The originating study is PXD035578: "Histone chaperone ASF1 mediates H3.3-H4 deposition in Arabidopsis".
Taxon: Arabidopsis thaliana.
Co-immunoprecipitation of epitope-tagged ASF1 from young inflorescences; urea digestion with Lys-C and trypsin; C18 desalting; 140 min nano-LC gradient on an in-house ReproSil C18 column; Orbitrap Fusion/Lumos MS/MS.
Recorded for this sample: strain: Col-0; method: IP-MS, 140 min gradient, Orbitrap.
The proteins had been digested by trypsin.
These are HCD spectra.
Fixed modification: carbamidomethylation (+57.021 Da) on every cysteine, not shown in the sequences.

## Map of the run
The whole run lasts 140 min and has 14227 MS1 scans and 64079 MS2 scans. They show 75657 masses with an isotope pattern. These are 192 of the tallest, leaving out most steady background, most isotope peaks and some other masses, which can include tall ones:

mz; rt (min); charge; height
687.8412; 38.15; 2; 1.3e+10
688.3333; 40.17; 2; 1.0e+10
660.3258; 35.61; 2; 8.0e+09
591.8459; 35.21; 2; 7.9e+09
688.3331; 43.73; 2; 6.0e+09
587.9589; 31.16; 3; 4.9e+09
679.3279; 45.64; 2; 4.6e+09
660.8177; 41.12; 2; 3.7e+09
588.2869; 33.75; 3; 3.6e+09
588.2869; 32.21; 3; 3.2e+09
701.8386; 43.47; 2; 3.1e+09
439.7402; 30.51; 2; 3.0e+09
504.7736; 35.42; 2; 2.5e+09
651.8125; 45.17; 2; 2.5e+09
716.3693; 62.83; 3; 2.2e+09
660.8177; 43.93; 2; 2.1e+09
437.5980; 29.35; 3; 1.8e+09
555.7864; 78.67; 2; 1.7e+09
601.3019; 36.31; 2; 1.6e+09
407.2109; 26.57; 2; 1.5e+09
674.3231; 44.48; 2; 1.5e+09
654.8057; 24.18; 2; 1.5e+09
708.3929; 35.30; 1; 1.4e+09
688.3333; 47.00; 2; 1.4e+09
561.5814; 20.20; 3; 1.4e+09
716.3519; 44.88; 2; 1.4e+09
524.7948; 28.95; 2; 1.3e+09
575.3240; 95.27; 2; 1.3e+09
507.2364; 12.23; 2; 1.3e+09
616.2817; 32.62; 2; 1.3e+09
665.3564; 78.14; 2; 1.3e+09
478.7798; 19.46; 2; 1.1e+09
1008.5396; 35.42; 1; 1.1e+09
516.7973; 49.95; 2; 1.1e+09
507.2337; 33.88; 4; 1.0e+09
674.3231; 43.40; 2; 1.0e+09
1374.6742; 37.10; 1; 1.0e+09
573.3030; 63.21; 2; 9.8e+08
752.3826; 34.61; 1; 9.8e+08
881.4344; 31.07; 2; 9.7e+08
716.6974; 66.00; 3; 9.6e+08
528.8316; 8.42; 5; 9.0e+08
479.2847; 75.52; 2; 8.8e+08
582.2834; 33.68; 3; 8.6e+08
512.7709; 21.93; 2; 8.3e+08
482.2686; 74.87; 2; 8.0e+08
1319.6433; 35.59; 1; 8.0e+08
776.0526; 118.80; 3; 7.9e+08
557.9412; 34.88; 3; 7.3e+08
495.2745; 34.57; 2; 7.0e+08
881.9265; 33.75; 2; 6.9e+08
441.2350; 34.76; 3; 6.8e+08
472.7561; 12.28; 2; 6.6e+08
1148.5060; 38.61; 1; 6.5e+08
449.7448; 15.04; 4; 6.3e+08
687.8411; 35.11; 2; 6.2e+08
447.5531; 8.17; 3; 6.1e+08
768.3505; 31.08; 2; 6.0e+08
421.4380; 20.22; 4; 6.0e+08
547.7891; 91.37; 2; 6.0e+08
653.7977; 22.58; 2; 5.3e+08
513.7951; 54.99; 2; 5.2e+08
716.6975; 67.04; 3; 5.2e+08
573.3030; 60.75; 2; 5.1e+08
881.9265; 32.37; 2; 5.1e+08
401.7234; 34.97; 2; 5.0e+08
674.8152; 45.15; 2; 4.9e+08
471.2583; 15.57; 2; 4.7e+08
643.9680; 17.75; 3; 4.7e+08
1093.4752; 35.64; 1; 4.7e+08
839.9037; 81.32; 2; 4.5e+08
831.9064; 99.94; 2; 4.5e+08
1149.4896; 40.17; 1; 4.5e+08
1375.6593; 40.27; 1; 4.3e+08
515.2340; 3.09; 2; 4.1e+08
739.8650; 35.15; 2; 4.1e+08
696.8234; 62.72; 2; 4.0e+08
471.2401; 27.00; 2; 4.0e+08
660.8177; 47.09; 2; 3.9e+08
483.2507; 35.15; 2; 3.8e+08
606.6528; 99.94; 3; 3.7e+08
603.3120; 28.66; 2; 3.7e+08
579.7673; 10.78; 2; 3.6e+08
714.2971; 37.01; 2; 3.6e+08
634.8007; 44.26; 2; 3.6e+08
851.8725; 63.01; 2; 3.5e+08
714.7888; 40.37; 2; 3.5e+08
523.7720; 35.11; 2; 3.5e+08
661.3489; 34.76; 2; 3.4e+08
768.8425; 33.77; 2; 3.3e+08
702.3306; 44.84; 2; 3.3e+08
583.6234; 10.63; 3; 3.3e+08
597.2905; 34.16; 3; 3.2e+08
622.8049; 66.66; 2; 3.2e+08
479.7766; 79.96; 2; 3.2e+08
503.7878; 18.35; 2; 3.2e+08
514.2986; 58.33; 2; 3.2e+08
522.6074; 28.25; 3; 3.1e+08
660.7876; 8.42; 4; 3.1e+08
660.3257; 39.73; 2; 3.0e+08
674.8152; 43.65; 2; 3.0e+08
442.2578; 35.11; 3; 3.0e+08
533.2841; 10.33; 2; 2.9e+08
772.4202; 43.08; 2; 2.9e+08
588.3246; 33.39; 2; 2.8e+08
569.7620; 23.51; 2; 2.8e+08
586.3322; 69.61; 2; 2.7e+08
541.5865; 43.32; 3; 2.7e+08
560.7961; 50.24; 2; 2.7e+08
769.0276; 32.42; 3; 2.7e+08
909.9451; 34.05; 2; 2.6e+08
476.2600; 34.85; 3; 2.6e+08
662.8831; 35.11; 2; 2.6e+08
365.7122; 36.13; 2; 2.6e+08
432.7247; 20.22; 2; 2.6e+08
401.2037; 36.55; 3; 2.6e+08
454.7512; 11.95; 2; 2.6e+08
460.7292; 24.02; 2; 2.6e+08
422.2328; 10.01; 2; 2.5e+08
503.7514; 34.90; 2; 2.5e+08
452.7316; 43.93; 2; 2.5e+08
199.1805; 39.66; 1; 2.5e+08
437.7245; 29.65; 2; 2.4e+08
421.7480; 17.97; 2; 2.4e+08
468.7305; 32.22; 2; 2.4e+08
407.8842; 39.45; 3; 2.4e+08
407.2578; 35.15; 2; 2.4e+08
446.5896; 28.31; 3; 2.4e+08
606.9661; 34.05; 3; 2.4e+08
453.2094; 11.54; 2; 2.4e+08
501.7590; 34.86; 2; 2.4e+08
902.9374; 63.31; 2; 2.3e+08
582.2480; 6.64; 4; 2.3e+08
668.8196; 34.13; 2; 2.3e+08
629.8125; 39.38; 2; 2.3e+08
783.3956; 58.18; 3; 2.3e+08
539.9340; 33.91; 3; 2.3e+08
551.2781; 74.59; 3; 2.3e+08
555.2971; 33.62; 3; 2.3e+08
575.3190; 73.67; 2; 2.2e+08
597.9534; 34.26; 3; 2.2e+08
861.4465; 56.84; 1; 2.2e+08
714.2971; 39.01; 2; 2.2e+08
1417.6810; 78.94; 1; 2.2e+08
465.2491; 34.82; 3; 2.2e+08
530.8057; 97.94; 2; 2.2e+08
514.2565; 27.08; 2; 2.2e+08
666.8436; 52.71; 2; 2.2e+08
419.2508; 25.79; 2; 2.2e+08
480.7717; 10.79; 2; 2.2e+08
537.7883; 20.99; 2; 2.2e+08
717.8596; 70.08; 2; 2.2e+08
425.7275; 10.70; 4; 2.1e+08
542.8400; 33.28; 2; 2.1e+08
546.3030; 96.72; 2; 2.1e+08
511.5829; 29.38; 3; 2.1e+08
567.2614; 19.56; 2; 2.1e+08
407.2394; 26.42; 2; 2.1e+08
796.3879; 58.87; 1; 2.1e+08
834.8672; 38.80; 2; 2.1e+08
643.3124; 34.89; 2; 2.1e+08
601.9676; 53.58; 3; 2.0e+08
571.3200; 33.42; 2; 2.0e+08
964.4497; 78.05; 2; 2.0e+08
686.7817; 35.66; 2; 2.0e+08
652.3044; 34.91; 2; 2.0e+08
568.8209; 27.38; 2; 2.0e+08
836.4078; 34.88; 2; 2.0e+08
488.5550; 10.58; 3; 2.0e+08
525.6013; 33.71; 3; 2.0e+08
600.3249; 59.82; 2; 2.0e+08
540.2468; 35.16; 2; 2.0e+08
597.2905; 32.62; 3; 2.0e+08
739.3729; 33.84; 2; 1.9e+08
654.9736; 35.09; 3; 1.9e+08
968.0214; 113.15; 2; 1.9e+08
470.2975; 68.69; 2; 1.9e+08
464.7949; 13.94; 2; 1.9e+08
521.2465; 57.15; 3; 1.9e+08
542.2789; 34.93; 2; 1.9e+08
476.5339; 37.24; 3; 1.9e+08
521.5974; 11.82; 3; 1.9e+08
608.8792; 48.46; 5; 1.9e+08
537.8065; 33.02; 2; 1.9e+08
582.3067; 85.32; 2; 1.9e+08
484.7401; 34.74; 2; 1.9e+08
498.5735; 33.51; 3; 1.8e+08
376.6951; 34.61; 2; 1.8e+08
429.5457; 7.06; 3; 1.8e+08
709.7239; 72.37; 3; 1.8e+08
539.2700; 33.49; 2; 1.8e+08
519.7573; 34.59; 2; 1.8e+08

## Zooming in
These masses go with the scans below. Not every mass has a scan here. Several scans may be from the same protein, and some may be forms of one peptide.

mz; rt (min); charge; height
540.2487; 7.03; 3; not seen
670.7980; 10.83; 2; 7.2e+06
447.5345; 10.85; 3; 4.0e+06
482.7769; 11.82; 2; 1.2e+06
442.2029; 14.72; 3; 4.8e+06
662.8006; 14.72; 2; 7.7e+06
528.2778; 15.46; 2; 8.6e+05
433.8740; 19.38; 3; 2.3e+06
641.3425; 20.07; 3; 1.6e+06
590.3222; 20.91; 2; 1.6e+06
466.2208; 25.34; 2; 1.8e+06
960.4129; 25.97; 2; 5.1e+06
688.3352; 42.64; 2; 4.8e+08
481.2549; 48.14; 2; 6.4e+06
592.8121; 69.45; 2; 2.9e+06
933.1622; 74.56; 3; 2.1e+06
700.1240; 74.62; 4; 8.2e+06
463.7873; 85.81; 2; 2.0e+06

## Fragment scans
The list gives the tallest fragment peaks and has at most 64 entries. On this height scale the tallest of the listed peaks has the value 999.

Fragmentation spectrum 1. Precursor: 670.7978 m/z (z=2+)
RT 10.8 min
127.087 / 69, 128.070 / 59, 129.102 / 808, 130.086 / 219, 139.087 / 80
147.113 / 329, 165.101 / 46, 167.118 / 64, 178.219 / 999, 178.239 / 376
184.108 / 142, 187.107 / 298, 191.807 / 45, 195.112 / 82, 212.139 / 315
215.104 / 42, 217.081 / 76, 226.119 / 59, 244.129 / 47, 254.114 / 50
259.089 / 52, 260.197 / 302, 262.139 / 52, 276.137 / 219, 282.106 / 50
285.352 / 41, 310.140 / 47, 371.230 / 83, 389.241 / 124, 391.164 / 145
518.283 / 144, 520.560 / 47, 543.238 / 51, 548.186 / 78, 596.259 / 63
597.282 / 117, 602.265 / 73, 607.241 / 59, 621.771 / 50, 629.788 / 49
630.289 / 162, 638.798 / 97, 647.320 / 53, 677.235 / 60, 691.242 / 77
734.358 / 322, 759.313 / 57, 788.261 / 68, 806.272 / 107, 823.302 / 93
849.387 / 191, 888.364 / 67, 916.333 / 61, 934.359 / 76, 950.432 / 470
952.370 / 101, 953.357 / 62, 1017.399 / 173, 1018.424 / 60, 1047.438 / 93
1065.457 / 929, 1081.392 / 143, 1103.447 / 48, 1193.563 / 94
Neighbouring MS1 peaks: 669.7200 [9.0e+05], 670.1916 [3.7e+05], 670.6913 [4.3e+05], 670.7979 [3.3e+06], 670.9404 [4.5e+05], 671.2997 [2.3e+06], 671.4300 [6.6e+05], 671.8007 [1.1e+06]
Fragment ions:
y1 147.113
y2 260.197
y3 389.241
y4 518.283
y5 647.320
y6 734.358
y7 849.387
y8 950.432
y9 1065.457
y10 1193.563
y10(2+) 597.282
b2 276.137
b3 391.164
b5 607.241
b7 823.302
b8 952.370
b9 1081.392
y1-18 129.102
y1-17 130.086
y3-18 371.230
y5-17 630.289
y9-18 1047.438
b2-64 212.139
b5-64 543.238
b6-17 677.235
b7-64 759.313
b8-64 888.364
b8-18 934.359
b9-64 1017.399
precursor-64(2+) 638.798
internal-DT 217.081
internal-KD 244.129
Best hit: M(+15.99)KDTDSEEELK
Est. probability: 0.99

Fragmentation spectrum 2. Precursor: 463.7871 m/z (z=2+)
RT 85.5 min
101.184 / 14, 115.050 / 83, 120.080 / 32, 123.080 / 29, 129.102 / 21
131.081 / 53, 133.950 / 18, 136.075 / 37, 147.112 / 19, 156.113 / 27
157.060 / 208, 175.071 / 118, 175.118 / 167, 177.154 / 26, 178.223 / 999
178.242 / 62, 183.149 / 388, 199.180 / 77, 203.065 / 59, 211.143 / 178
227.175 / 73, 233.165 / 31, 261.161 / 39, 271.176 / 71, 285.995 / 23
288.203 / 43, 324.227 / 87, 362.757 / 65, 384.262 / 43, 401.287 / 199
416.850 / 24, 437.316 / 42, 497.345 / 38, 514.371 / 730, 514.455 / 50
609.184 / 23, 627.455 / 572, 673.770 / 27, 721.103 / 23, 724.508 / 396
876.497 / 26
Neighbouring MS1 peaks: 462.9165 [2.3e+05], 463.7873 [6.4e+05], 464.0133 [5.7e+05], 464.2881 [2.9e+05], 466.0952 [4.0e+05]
Fragment ions:
y1 175.118
y2 288.203
y3 401.287
y4 514.371
y5 627.455
y6 724.508
y6(2+) 362.757
b2 203.065
y2-17 271.176
y3-17 384.262
y4-17 497.345
a2 175.071
internal-PL-28 183.149
internal-LL-28 199.180
internal-PL 211.143
internal-LL 227.175
internal-PLL 324.227
Best hit: SDPLLLIR
Est. probability: 0.99

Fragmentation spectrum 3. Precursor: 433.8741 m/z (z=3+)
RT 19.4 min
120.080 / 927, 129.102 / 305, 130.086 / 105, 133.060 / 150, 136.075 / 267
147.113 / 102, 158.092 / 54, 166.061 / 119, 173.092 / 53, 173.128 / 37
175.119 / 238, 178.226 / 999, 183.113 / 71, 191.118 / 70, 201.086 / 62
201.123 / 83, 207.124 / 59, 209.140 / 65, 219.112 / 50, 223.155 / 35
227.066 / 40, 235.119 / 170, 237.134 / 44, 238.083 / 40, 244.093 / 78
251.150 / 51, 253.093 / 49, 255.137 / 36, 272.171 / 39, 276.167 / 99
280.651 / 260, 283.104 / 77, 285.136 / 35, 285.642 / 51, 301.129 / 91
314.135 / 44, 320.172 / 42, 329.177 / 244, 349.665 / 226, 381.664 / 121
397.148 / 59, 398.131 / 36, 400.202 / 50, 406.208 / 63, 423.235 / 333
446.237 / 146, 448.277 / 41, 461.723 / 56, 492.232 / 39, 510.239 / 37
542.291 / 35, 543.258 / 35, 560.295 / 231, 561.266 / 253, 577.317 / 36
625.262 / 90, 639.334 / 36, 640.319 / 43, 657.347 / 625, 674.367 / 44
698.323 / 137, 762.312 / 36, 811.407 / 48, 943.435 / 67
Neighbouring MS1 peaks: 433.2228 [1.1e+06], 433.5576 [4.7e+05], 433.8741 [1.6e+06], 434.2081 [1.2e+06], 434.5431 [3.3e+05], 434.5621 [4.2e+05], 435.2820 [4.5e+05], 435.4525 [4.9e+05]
Fragment ions:
y1 175.119
y2 276.167
y3 423.235
y4 560.295
y4(2+) 280.651
y5 657.347
y5(2+) 329.177
y8 943.435
y1-17 158.092
y3-17 406.208
y5-18 639.334
y5-17 640.319
y5-18(2+) 320.172
b6-18 625.262
a2 201.123
internal-PH-28 207.124
internal-PH 235.119
internal-DQ 244.093
internal-HF 285.136
imm F 120.080
Best hit: IDQGNDPHFTR
Est. probability: 0.99

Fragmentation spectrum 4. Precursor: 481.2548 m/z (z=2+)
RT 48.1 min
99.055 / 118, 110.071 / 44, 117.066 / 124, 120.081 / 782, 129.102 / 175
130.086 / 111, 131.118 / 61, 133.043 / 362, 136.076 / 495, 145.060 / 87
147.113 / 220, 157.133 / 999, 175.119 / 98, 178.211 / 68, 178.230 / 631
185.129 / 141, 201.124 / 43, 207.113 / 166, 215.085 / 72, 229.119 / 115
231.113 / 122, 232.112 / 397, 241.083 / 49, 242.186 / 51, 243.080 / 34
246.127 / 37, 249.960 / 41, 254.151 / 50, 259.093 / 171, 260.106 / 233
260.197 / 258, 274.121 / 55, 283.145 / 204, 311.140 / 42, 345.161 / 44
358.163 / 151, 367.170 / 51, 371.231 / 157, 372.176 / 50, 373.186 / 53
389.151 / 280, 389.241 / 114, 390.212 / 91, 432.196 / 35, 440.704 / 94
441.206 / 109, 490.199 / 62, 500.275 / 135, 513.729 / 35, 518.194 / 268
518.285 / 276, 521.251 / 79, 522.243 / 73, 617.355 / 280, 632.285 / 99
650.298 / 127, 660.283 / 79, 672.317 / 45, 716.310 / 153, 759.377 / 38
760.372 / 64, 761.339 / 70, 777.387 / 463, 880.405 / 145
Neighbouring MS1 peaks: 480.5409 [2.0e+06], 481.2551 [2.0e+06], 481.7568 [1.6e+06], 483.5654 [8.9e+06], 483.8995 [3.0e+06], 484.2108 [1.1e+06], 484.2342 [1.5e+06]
Fragment ions:
y1 147.113
y2 260.197
y3 389.241
y4 518.285
y5 617.355
y6 777.387
b2 185.129
b3 345.161
y1-18 129.102
y1-17 130.086
y2-18 242.186
y3-18 371.231
y4-18 500.275
y6-18 759.377
a2 157.133
internal-VEE 358.163
internal-EEL 372.176
internal-CVE 389.151
internal-CVEE 518.194
imm C(cam) 133.043
Best hit: ALCVEELK
Est. probability: 0.99

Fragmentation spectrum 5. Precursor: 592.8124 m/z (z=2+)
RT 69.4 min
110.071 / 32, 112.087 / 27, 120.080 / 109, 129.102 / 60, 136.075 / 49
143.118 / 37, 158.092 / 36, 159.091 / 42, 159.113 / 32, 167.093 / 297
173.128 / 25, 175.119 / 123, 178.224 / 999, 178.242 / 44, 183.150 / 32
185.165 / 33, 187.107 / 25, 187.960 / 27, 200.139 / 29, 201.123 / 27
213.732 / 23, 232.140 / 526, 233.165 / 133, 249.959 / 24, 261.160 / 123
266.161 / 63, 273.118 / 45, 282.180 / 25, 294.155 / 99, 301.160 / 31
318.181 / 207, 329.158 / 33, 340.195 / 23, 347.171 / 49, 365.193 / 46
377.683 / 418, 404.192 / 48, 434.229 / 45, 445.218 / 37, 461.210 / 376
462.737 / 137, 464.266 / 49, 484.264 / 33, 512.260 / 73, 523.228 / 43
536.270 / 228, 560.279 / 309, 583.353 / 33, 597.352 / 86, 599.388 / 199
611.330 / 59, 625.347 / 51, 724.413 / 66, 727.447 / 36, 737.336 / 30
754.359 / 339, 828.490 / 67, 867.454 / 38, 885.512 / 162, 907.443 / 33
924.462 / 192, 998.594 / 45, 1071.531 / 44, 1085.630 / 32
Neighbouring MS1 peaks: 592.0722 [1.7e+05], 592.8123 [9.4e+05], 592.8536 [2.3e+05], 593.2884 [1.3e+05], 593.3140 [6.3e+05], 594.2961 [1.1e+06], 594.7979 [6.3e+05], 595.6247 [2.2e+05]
Fragment ions: -
Best hit: unidentified

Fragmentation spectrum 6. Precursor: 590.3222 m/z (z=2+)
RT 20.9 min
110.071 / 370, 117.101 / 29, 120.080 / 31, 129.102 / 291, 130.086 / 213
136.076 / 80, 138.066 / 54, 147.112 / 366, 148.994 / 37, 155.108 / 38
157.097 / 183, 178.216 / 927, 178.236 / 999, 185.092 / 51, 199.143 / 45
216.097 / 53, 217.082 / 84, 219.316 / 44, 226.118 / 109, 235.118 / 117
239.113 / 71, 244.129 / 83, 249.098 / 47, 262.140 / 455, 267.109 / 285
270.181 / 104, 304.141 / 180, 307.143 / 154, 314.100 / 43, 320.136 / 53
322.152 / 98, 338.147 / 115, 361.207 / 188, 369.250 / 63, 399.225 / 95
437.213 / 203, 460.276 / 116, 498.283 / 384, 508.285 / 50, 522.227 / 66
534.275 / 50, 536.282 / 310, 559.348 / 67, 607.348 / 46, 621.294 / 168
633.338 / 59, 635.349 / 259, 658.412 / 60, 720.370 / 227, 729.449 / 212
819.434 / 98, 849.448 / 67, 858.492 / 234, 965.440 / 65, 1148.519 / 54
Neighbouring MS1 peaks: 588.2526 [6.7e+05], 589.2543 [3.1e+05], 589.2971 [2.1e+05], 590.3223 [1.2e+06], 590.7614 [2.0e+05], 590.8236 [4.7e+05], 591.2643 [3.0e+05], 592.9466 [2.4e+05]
Fragment ions:
y1 147.112
y2 262.140
y3 361.207
y4 460.276
y5 559.348
y6 658.412
y7 729.449
y8 858.492
y9(2+) 498.283
b2 185.092
b3 322.152
b5 522.227
b6 621.294
b7 720.370
b8 819.434
y1-18 129.102
y1-17 130.086
y2-18 244.129
b3-18 304.141
a2 157.097
internal-VV 199.143
internal-PH 235.118
internal-HE-28 239.113
internal-HE-18 249.098
internal-HE 267.109
internal-AVV 270.181
internal-HEA-18 320.136
internal-HEA 338.147
internal-AVVV 369.250
internal-EAVV 399.225
internal-HEAV 437.213
internal-PHEAVV 633.338
imm H 110.071
Best hit: SPHEAVVVVDK
Est. probability: 0.99

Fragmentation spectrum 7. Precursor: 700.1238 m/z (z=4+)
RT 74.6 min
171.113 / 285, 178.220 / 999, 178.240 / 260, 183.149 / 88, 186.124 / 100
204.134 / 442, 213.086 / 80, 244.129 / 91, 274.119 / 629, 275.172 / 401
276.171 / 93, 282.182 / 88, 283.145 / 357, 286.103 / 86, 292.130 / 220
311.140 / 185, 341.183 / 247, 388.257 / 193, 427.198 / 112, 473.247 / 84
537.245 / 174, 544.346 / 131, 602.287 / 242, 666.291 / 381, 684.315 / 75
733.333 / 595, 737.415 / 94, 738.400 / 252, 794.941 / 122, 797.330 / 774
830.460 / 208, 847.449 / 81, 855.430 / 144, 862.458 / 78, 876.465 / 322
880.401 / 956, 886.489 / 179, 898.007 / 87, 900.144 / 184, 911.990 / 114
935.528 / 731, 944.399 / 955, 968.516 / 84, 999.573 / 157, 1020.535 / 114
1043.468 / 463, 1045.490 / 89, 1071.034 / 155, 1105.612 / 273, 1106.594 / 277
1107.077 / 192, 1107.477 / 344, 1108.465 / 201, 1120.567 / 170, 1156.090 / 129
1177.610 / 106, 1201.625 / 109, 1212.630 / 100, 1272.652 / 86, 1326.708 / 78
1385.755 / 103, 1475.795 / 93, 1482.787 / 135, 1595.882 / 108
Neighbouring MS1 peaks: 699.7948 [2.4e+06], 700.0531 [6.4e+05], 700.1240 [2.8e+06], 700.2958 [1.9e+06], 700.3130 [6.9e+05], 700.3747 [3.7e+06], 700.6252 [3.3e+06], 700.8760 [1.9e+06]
Fragment ions:
y2 204.134
y3 275.172
y4 388.257
y6 544.346
y10 1020.535
y14 1475.795
y14(2+) 738.400
y15(2+) 794.941
y16(2+) 830.460
y18(2+) 935.528
y19(2+) 999.573
y21(2+) 1105.612
y21(3+) 737.415
y24(3+) 847.449
y25(3+) 876.465
y26(3+) 900.144
b2 171.113
b22(2+) 1156.090
y2-18 186.124
b11-18 1120.567
internal-PIA 282.182
internal-PDK 341.183
Best hit: VASSENPDKPIALAVERPTYDGVIAGK
Est. probability: 0.99

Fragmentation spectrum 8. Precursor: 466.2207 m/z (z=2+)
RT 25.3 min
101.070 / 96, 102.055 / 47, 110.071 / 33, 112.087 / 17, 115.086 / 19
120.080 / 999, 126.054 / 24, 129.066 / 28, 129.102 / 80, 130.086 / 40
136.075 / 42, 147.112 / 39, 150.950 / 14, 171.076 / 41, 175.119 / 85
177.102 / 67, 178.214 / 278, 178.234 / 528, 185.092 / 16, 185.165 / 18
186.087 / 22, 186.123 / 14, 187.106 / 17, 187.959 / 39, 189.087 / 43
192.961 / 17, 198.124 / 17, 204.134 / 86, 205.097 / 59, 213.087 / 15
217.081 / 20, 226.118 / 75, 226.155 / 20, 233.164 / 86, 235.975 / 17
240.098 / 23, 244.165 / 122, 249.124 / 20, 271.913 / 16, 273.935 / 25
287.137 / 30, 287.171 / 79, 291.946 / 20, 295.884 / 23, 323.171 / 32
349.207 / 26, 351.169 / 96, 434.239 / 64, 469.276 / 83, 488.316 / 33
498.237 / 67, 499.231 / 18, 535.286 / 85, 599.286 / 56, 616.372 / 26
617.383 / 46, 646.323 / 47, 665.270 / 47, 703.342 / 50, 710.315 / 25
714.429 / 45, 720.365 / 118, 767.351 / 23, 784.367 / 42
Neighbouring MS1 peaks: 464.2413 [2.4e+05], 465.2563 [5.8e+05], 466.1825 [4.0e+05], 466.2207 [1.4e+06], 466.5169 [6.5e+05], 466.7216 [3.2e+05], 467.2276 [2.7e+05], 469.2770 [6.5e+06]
Fragment ions:
y1 147.112
y2 204.134
y3 351.169
y4 498.237
y5 599.286
y7 784.367
b2 205.097
y1-18 129.102
y1-17 130.086
y2-18 186.123
y2-17 187.106
y3-64 287.171
y4-64 434.239
y5-64 535.286
y6-17 710.315
y7-64 720.365
a2 177.102
internal-GQT 287.137
imm Q 101.070
imm F 120.080
Best hit: FGQTFM(+15.99)GK
Est. probability: 0.99

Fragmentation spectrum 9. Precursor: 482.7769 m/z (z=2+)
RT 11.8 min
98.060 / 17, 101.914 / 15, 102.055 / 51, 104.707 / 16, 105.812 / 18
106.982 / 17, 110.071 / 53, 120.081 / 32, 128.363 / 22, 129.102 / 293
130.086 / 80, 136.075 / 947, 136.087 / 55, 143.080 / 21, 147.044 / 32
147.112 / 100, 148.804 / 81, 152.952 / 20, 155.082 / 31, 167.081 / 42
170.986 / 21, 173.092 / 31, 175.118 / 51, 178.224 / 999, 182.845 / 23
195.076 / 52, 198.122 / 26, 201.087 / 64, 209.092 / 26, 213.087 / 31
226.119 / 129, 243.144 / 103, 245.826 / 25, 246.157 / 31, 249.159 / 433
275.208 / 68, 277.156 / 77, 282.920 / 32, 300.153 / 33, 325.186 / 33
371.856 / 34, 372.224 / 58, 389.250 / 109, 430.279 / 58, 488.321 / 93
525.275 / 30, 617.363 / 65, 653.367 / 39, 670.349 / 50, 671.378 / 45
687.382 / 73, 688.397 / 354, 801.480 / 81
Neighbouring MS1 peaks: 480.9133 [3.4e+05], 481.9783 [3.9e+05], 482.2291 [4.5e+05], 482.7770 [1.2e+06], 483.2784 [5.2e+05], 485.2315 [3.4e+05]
Fragment ions:
y1 147.112
y2 275.208
y3 389.250
y4 488.321
y5 617.363
y6 688.397
y7 801.480
b2 277.156
y1-18 129.102
y1-17 130.086
y3-17 372.224
y6-17 671.378
a2 249.159
internal-AE-28 173.092
internal-AE 201.087
internal-NK 243.144
internal-AEV 300.153
imm E 102.055
imm Y 136.075
Best hit: YLAEVNKK
Est. probability: 0.99

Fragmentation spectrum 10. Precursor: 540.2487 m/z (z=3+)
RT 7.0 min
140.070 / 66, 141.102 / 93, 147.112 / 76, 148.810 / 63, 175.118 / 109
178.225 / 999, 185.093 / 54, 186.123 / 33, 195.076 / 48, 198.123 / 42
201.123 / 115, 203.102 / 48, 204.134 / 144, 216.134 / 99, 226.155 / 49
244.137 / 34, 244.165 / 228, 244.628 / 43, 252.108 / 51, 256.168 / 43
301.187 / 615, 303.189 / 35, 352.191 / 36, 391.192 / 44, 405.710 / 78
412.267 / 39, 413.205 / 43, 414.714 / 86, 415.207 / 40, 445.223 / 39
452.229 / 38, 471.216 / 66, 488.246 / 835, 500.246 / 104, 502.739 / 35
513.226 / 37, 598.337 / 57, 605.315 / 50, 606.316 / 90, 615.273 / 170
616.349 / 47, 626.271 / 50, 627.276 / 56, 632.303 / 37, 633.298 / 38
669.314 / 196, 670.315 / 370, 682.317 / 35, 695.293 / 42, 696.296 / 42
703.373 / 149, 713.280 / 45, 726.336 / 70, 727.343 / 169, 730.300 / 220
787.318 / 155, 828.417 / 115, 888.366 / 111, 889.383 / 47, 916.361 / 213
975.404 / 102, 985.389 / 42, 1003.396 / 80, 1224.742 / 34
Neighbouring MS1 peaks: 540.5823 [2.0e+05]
Fragment ions:
y1 175.118
y3 391.192
y4 488.246
y4(2+) 244.628
y5 616.349
y6 703.373
y6(2+) 352.191
y8(2+) 445.223
y9(2+) 502.739
b4 500.246
b5 615.273
b6 730.300
b7 787.318
b8 916.361
b9 1003.396
y4-17 471.216
y5-18 598.337
b6-17 713.280
b9-18 985.389
a8 888.366
a9 975.404
Best hit: RVEDDDGESKPSER
Est. probability: 0.99

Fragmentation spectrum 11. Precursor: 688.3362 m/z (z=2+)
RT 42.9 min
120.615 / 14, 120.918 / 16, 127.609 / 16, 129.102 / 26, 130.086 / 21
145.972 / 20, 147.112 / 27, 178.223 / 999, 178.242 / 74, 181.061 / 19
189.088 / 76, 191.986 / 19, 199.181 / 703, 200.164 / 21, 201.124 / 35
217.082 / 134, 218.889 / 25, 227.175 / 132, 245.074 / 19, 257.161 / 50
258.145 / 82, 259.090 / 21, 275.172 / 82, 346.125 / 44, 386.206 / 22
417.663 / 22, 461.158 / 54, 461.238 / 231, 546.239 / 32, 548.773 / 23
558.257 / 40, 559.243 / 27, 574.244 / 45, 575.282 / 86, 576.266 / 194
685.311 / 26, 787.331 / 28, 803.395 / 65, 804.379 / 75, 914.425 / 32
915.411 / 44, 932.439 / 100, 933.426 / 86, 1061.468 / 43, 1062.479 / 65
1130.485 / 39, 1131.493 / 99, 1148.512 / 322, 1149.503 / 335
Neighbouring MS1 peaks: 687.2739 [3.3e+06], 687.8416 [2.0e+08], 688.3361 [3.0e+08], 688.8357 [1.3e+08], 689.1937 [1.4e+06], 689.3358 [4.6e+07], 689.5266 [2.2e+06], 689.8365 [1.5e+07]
Fragment ions: -
Best hit: unidentified

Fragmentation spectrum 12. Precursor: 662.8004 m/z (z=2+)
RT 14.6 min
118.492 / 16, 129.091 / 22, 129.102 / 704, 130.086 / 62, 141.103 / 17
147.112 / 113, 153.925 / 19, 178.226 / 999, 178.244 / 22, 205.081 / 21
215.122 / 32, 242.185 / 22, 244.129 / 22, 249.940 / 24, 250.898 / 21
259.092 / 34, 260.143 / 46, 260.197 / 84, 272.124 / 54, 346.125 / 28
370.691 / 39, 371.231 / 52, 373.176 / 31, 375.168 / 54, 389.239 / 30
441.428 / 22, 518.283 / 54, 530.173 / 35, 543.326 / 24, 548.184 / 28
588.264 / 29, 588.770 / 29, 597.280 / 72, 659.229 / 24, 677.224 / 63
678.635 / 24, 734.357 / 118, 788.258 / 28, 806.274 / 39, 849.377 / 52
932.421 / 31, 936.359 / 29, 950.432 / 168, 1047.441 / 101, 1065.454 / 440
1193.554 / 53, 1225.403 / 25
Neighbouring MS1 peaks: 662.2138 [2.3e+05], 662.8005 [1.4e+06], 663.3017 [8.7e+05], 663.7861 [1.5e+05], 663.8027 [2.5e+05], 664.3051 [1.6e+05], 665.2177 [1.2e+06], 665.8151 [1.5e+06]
Against scan 1, this peptide measures about 15.99 Da lighter. Shared peaks include scan 1's y3, y4, y6, y7, y8, y9, y10 and y10(2+). Shifted by that mass: that scan's b2 to 260.143, b3 to 375.168, b8 to 936.359.
Fragment ions:
y1 147.112
y2 260.197
y3 389.239
y4 518.283
y6 734.357
y7 849.377
y8 950.432
y9 1065.454
y10 1193.554
y10(2+) 597.280
b2 260.143
b3 375.168
b8 936.359
y1-18 129.102
y1-17 130.086
y2-18 242.185
y3-18 371.231
y8-18 932.421
y9-18 1047.441
y10-17(2+) 588.770
internal-SEE 346.125
Best hit: MKDTDSEEELK
Est. probability: 0.99

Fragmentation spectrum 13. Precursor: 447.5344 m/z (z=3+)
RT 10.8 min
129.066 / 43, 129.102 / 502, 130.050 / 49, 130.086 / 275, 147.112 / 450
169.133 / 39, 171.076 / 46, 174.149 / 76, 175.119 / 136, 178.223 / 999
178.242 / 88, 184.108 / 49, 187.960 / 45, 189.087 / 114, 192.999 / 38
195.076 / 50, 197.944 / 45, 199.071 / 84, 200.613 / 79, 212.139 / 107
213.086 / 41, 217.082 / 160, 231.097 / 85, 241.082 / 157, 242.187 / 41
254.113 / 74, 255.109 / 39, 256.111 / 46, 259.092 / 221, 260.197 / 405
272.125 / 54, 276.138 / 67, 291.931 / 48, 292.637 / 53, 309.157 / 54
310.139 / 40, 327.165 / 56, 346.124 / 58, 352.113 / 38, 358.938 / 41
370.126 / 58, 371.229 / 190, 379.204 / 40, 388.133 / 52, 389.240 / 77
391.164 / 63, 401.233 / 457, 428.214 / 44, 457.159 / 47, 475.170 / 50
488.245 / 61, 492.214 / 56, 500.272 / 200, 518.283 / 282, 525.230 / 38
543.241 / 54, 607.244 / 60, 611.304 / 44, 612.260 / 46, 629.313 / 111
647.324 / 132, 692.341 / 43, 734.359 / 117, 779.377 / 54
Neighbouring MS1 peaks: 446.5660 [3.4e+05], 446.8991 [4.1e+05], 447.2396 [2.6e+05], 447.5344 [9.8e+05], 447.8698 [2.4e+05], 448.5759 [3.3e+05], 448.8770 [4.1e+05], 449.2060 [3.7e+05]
Same neutral mass as scan 1, in a different charge state and at about the same time. The peaks in common include scan 1's b3, b5, y1, y2, y3, y4, y5 and y6.
Fragment ions:
y1 147.112
y2 260.197
y3 389.240
y4 518.283
y5 647.324
y6 734.359
b2 276.138
b3 391.164
b4 492.214
b5 607.244
y1-18 129.102
y1-17 130.086
y2-18 242.187
y3-18 371.229
y4-18 500.272
y5-18 629.313
b2-64 212.139
b3-64 327.165
b4-64 428.214
b5-64 543.241
internal-SEE 346.124
internal-EEE-18 370.126
internal-EEE 388.133
internal-SEEE 475.170
Best hit: M(+15.99)KDTDSEEELK
Est. probability: 0.99

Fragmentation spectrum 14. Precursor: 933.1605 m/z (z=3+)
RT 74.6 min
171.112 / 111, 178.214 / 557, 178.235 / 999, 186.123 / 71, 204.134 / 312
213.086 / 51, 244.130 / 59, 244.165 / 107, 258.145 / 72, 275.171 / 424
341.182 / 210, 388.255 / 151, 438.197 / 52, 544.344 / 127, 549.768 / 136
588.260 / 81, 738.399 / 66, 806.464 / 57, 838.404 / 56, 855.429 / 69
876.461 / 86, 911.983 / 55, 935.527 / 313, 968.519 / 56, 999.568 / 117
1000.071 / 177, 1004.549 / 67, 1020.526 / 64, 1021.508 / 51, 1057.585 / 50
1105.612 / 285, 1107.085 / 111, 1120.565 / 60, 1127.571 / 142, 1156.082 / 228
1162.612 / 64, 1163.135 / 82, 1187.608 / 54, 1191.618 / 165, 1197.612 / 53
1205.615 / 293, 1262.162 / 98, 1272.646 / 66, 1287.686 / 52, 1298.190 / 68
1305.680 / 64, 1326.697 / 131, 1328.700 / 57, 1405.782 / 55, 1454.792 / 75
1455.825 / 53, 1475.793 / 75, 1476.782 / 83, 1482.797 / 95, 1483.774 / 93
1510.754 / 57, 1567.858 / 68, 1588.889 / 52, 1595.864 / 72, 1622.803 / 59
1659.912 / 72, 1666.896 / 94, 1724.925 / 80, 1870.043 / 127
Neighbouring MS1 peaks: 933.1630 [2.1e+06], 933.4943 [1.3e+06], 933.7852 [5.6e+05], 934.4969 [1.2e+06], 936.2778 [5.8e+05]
Same neutral mass as scan 7, in a different charge state and at about the same time. Recurring here: scan 7's y6, y10, y14, y14(2+), y18(2+), y19(2+), y21(2+) and y25(3+).
Fragment ions:
y2 204.134
y3 275.171
y4 388.255
y5(2+) 244.165
y6 544.344
y10 1020.526
y12 1305.680
y14 1475.793
y14(2+) 738.399
y15 1588.889
y16 1659.912
y18 1870.043
y18(2+) 935.527
y19(2+) 999.568
y21(2+) 1105.612
y25(3+) 876.461
b2 171.112
b3 258.145
b6 588.260
b21(2+) 1127.571
b22(2+) 1156.082
b23(2+) 1205.615
b24(2+) 1262.162
y2-18 186.123
y12-18 1287.686
b11-18 1120.565
internal-PD 213.086
internal-DK 244.130
internal-PDK 341.182
y19(2+) M+1 1000.071
Best hit: VASSENPDKPIALAVERPTYDGVIAGK
Est. probability: 0.99

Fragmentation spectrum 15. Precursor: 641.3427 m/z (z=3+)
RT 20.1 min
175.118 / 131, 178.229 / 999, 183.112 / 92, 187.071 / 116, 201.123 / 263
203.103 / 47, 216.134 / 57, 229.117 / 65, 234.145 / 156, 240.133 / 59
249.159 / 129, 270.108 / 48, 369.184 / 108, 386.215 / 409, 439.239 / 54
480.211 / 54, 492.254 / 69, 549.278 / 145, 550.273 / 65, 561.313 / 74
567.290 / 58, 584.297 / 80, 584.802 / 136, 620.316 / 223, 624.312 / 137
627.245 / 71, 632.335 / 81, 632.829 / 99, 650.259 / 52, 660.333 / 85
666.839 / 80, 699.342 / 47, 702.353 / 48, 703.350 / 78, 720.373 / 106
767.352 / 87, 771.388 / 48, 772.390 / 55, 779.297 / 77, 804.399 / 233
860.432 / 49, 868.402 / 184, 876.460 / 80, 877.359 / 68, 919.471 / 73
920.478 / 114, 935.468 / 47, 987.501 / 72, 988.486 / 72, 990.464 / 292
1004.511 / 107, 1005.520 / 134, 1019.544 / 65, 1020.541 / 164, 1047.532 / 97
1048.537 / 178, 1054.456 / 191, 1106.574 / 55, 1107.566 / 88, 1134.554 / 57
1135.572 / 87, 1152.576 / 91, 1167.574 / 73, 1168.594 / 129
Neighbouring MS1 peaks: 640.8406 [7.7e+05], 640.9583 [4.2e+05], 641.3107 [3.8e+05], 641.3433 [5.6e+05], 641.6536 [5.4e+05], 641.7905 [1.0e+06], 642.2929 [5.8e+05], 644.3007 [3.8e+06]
Fragment ions: -
Best hit: unassigned
Seems to contain ions of: EVGETM(+15.99)AYPNR/2 at m/z 641.79, with y1 175.118, b2 229.117, y3 386.215, y4 549.278, y5 620.316, y6 767.352, y7 868.402, y9 1054.456

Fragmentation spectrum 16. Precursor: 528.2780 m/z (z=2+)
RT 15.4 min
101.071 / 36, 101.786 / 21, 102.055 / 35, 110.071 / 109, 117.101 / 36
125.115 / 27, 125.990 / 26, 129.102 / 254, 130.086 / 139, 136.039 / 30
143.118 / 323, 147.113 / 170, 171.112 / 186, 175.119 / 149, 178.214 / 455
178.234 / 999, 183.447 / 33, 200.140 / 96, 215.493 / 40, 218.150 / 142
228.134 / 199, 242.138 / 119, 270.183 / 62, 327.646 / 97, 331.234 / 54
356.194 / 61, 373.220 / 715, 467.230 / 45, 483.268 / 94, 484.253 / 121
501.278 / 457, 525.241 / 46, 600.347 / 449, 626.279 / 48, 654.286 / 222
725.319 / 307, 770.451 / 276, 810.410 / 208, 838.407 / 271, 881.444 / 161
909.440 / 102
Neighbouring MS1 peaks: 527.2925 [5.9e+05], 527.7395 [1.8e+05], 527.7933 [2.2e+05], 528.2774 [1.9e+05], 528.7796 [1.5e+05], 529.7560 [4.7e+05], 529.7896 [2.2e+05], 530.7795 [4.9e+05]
Fragment ions:
y1 147.113
y2 218.150
y3 331.234
b4 525.241
b5 654.286
b5(2+) 327.646
b6 725.319
b7 838.407
b8 909.440
y1-18 129.102
y1-17 130.086
y2-18 200.140
a7 810.410
a8 881.444
imm Q 101.071
imm E 102.055
Best hit: (-17.03)-QREQEALAK
Est. probability: 0.99

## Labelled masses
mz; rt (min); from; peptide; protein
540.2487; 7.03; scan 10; RVEDDDGESKPSER; VIP6
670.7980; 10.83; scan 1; M(+15.99)KDTDSEEELK; CAM2 (or a close relative)
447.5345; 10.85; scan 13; M(+15.99)KDTDSEEELK; CAM2 (or a close relative)
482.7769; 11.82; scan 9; YLAEVNKK; ZDP
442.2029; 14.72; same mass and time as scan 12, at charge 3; MKDTDSEEELK; CAM2 (or a close relative)
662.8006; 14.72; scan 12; MKDTDSEEELK; CAM2 (or a close relative)
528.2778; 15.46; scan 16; (-17.03)-QREQEALAK; At2g44200/F6E13.34 (O64855)
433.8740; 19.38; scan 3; IDQGNDPHFTR; GPL2
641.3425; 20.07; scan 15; no label; -
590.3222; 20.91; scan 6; SPHEAVVVVDK; GPL2
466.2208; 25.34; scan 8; FGQTFM(+15.99)GK; EXPA6
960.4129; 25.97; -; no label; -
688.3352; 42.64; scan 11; no label; -
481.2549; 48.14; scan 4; ALCVEELK; GPL2
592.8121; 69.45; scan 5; no label; -
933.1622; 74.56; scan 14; VASSENPDKPIALAVERPTYDGVIAGK; Coiled-coil domain-containing protein 86 (Q9SIC8)
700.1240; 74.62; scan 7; VASSENPDKPIALAVERPTYDGVIAGK; Coiled-coil domain-containing protein 86 (Q9SIC8)
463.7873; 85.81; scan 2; SDPLLLIR; At2g44200/F6E13.34 (O64855)

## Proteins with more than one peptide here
- Scans 2 and 16: 2 peptides of At2g44200/F6E13.34 (At2g44200, O64855). These scans cover residues 135-151 of its 493 residues.
- Scans 3, 4 and 6: 3 peptides of GLABROUS1 enhancer-binding protein-like 2 (GPL2, P0DKL0). These scans cover residues 130-140, 198-208 and 274-281 of its 301 residues.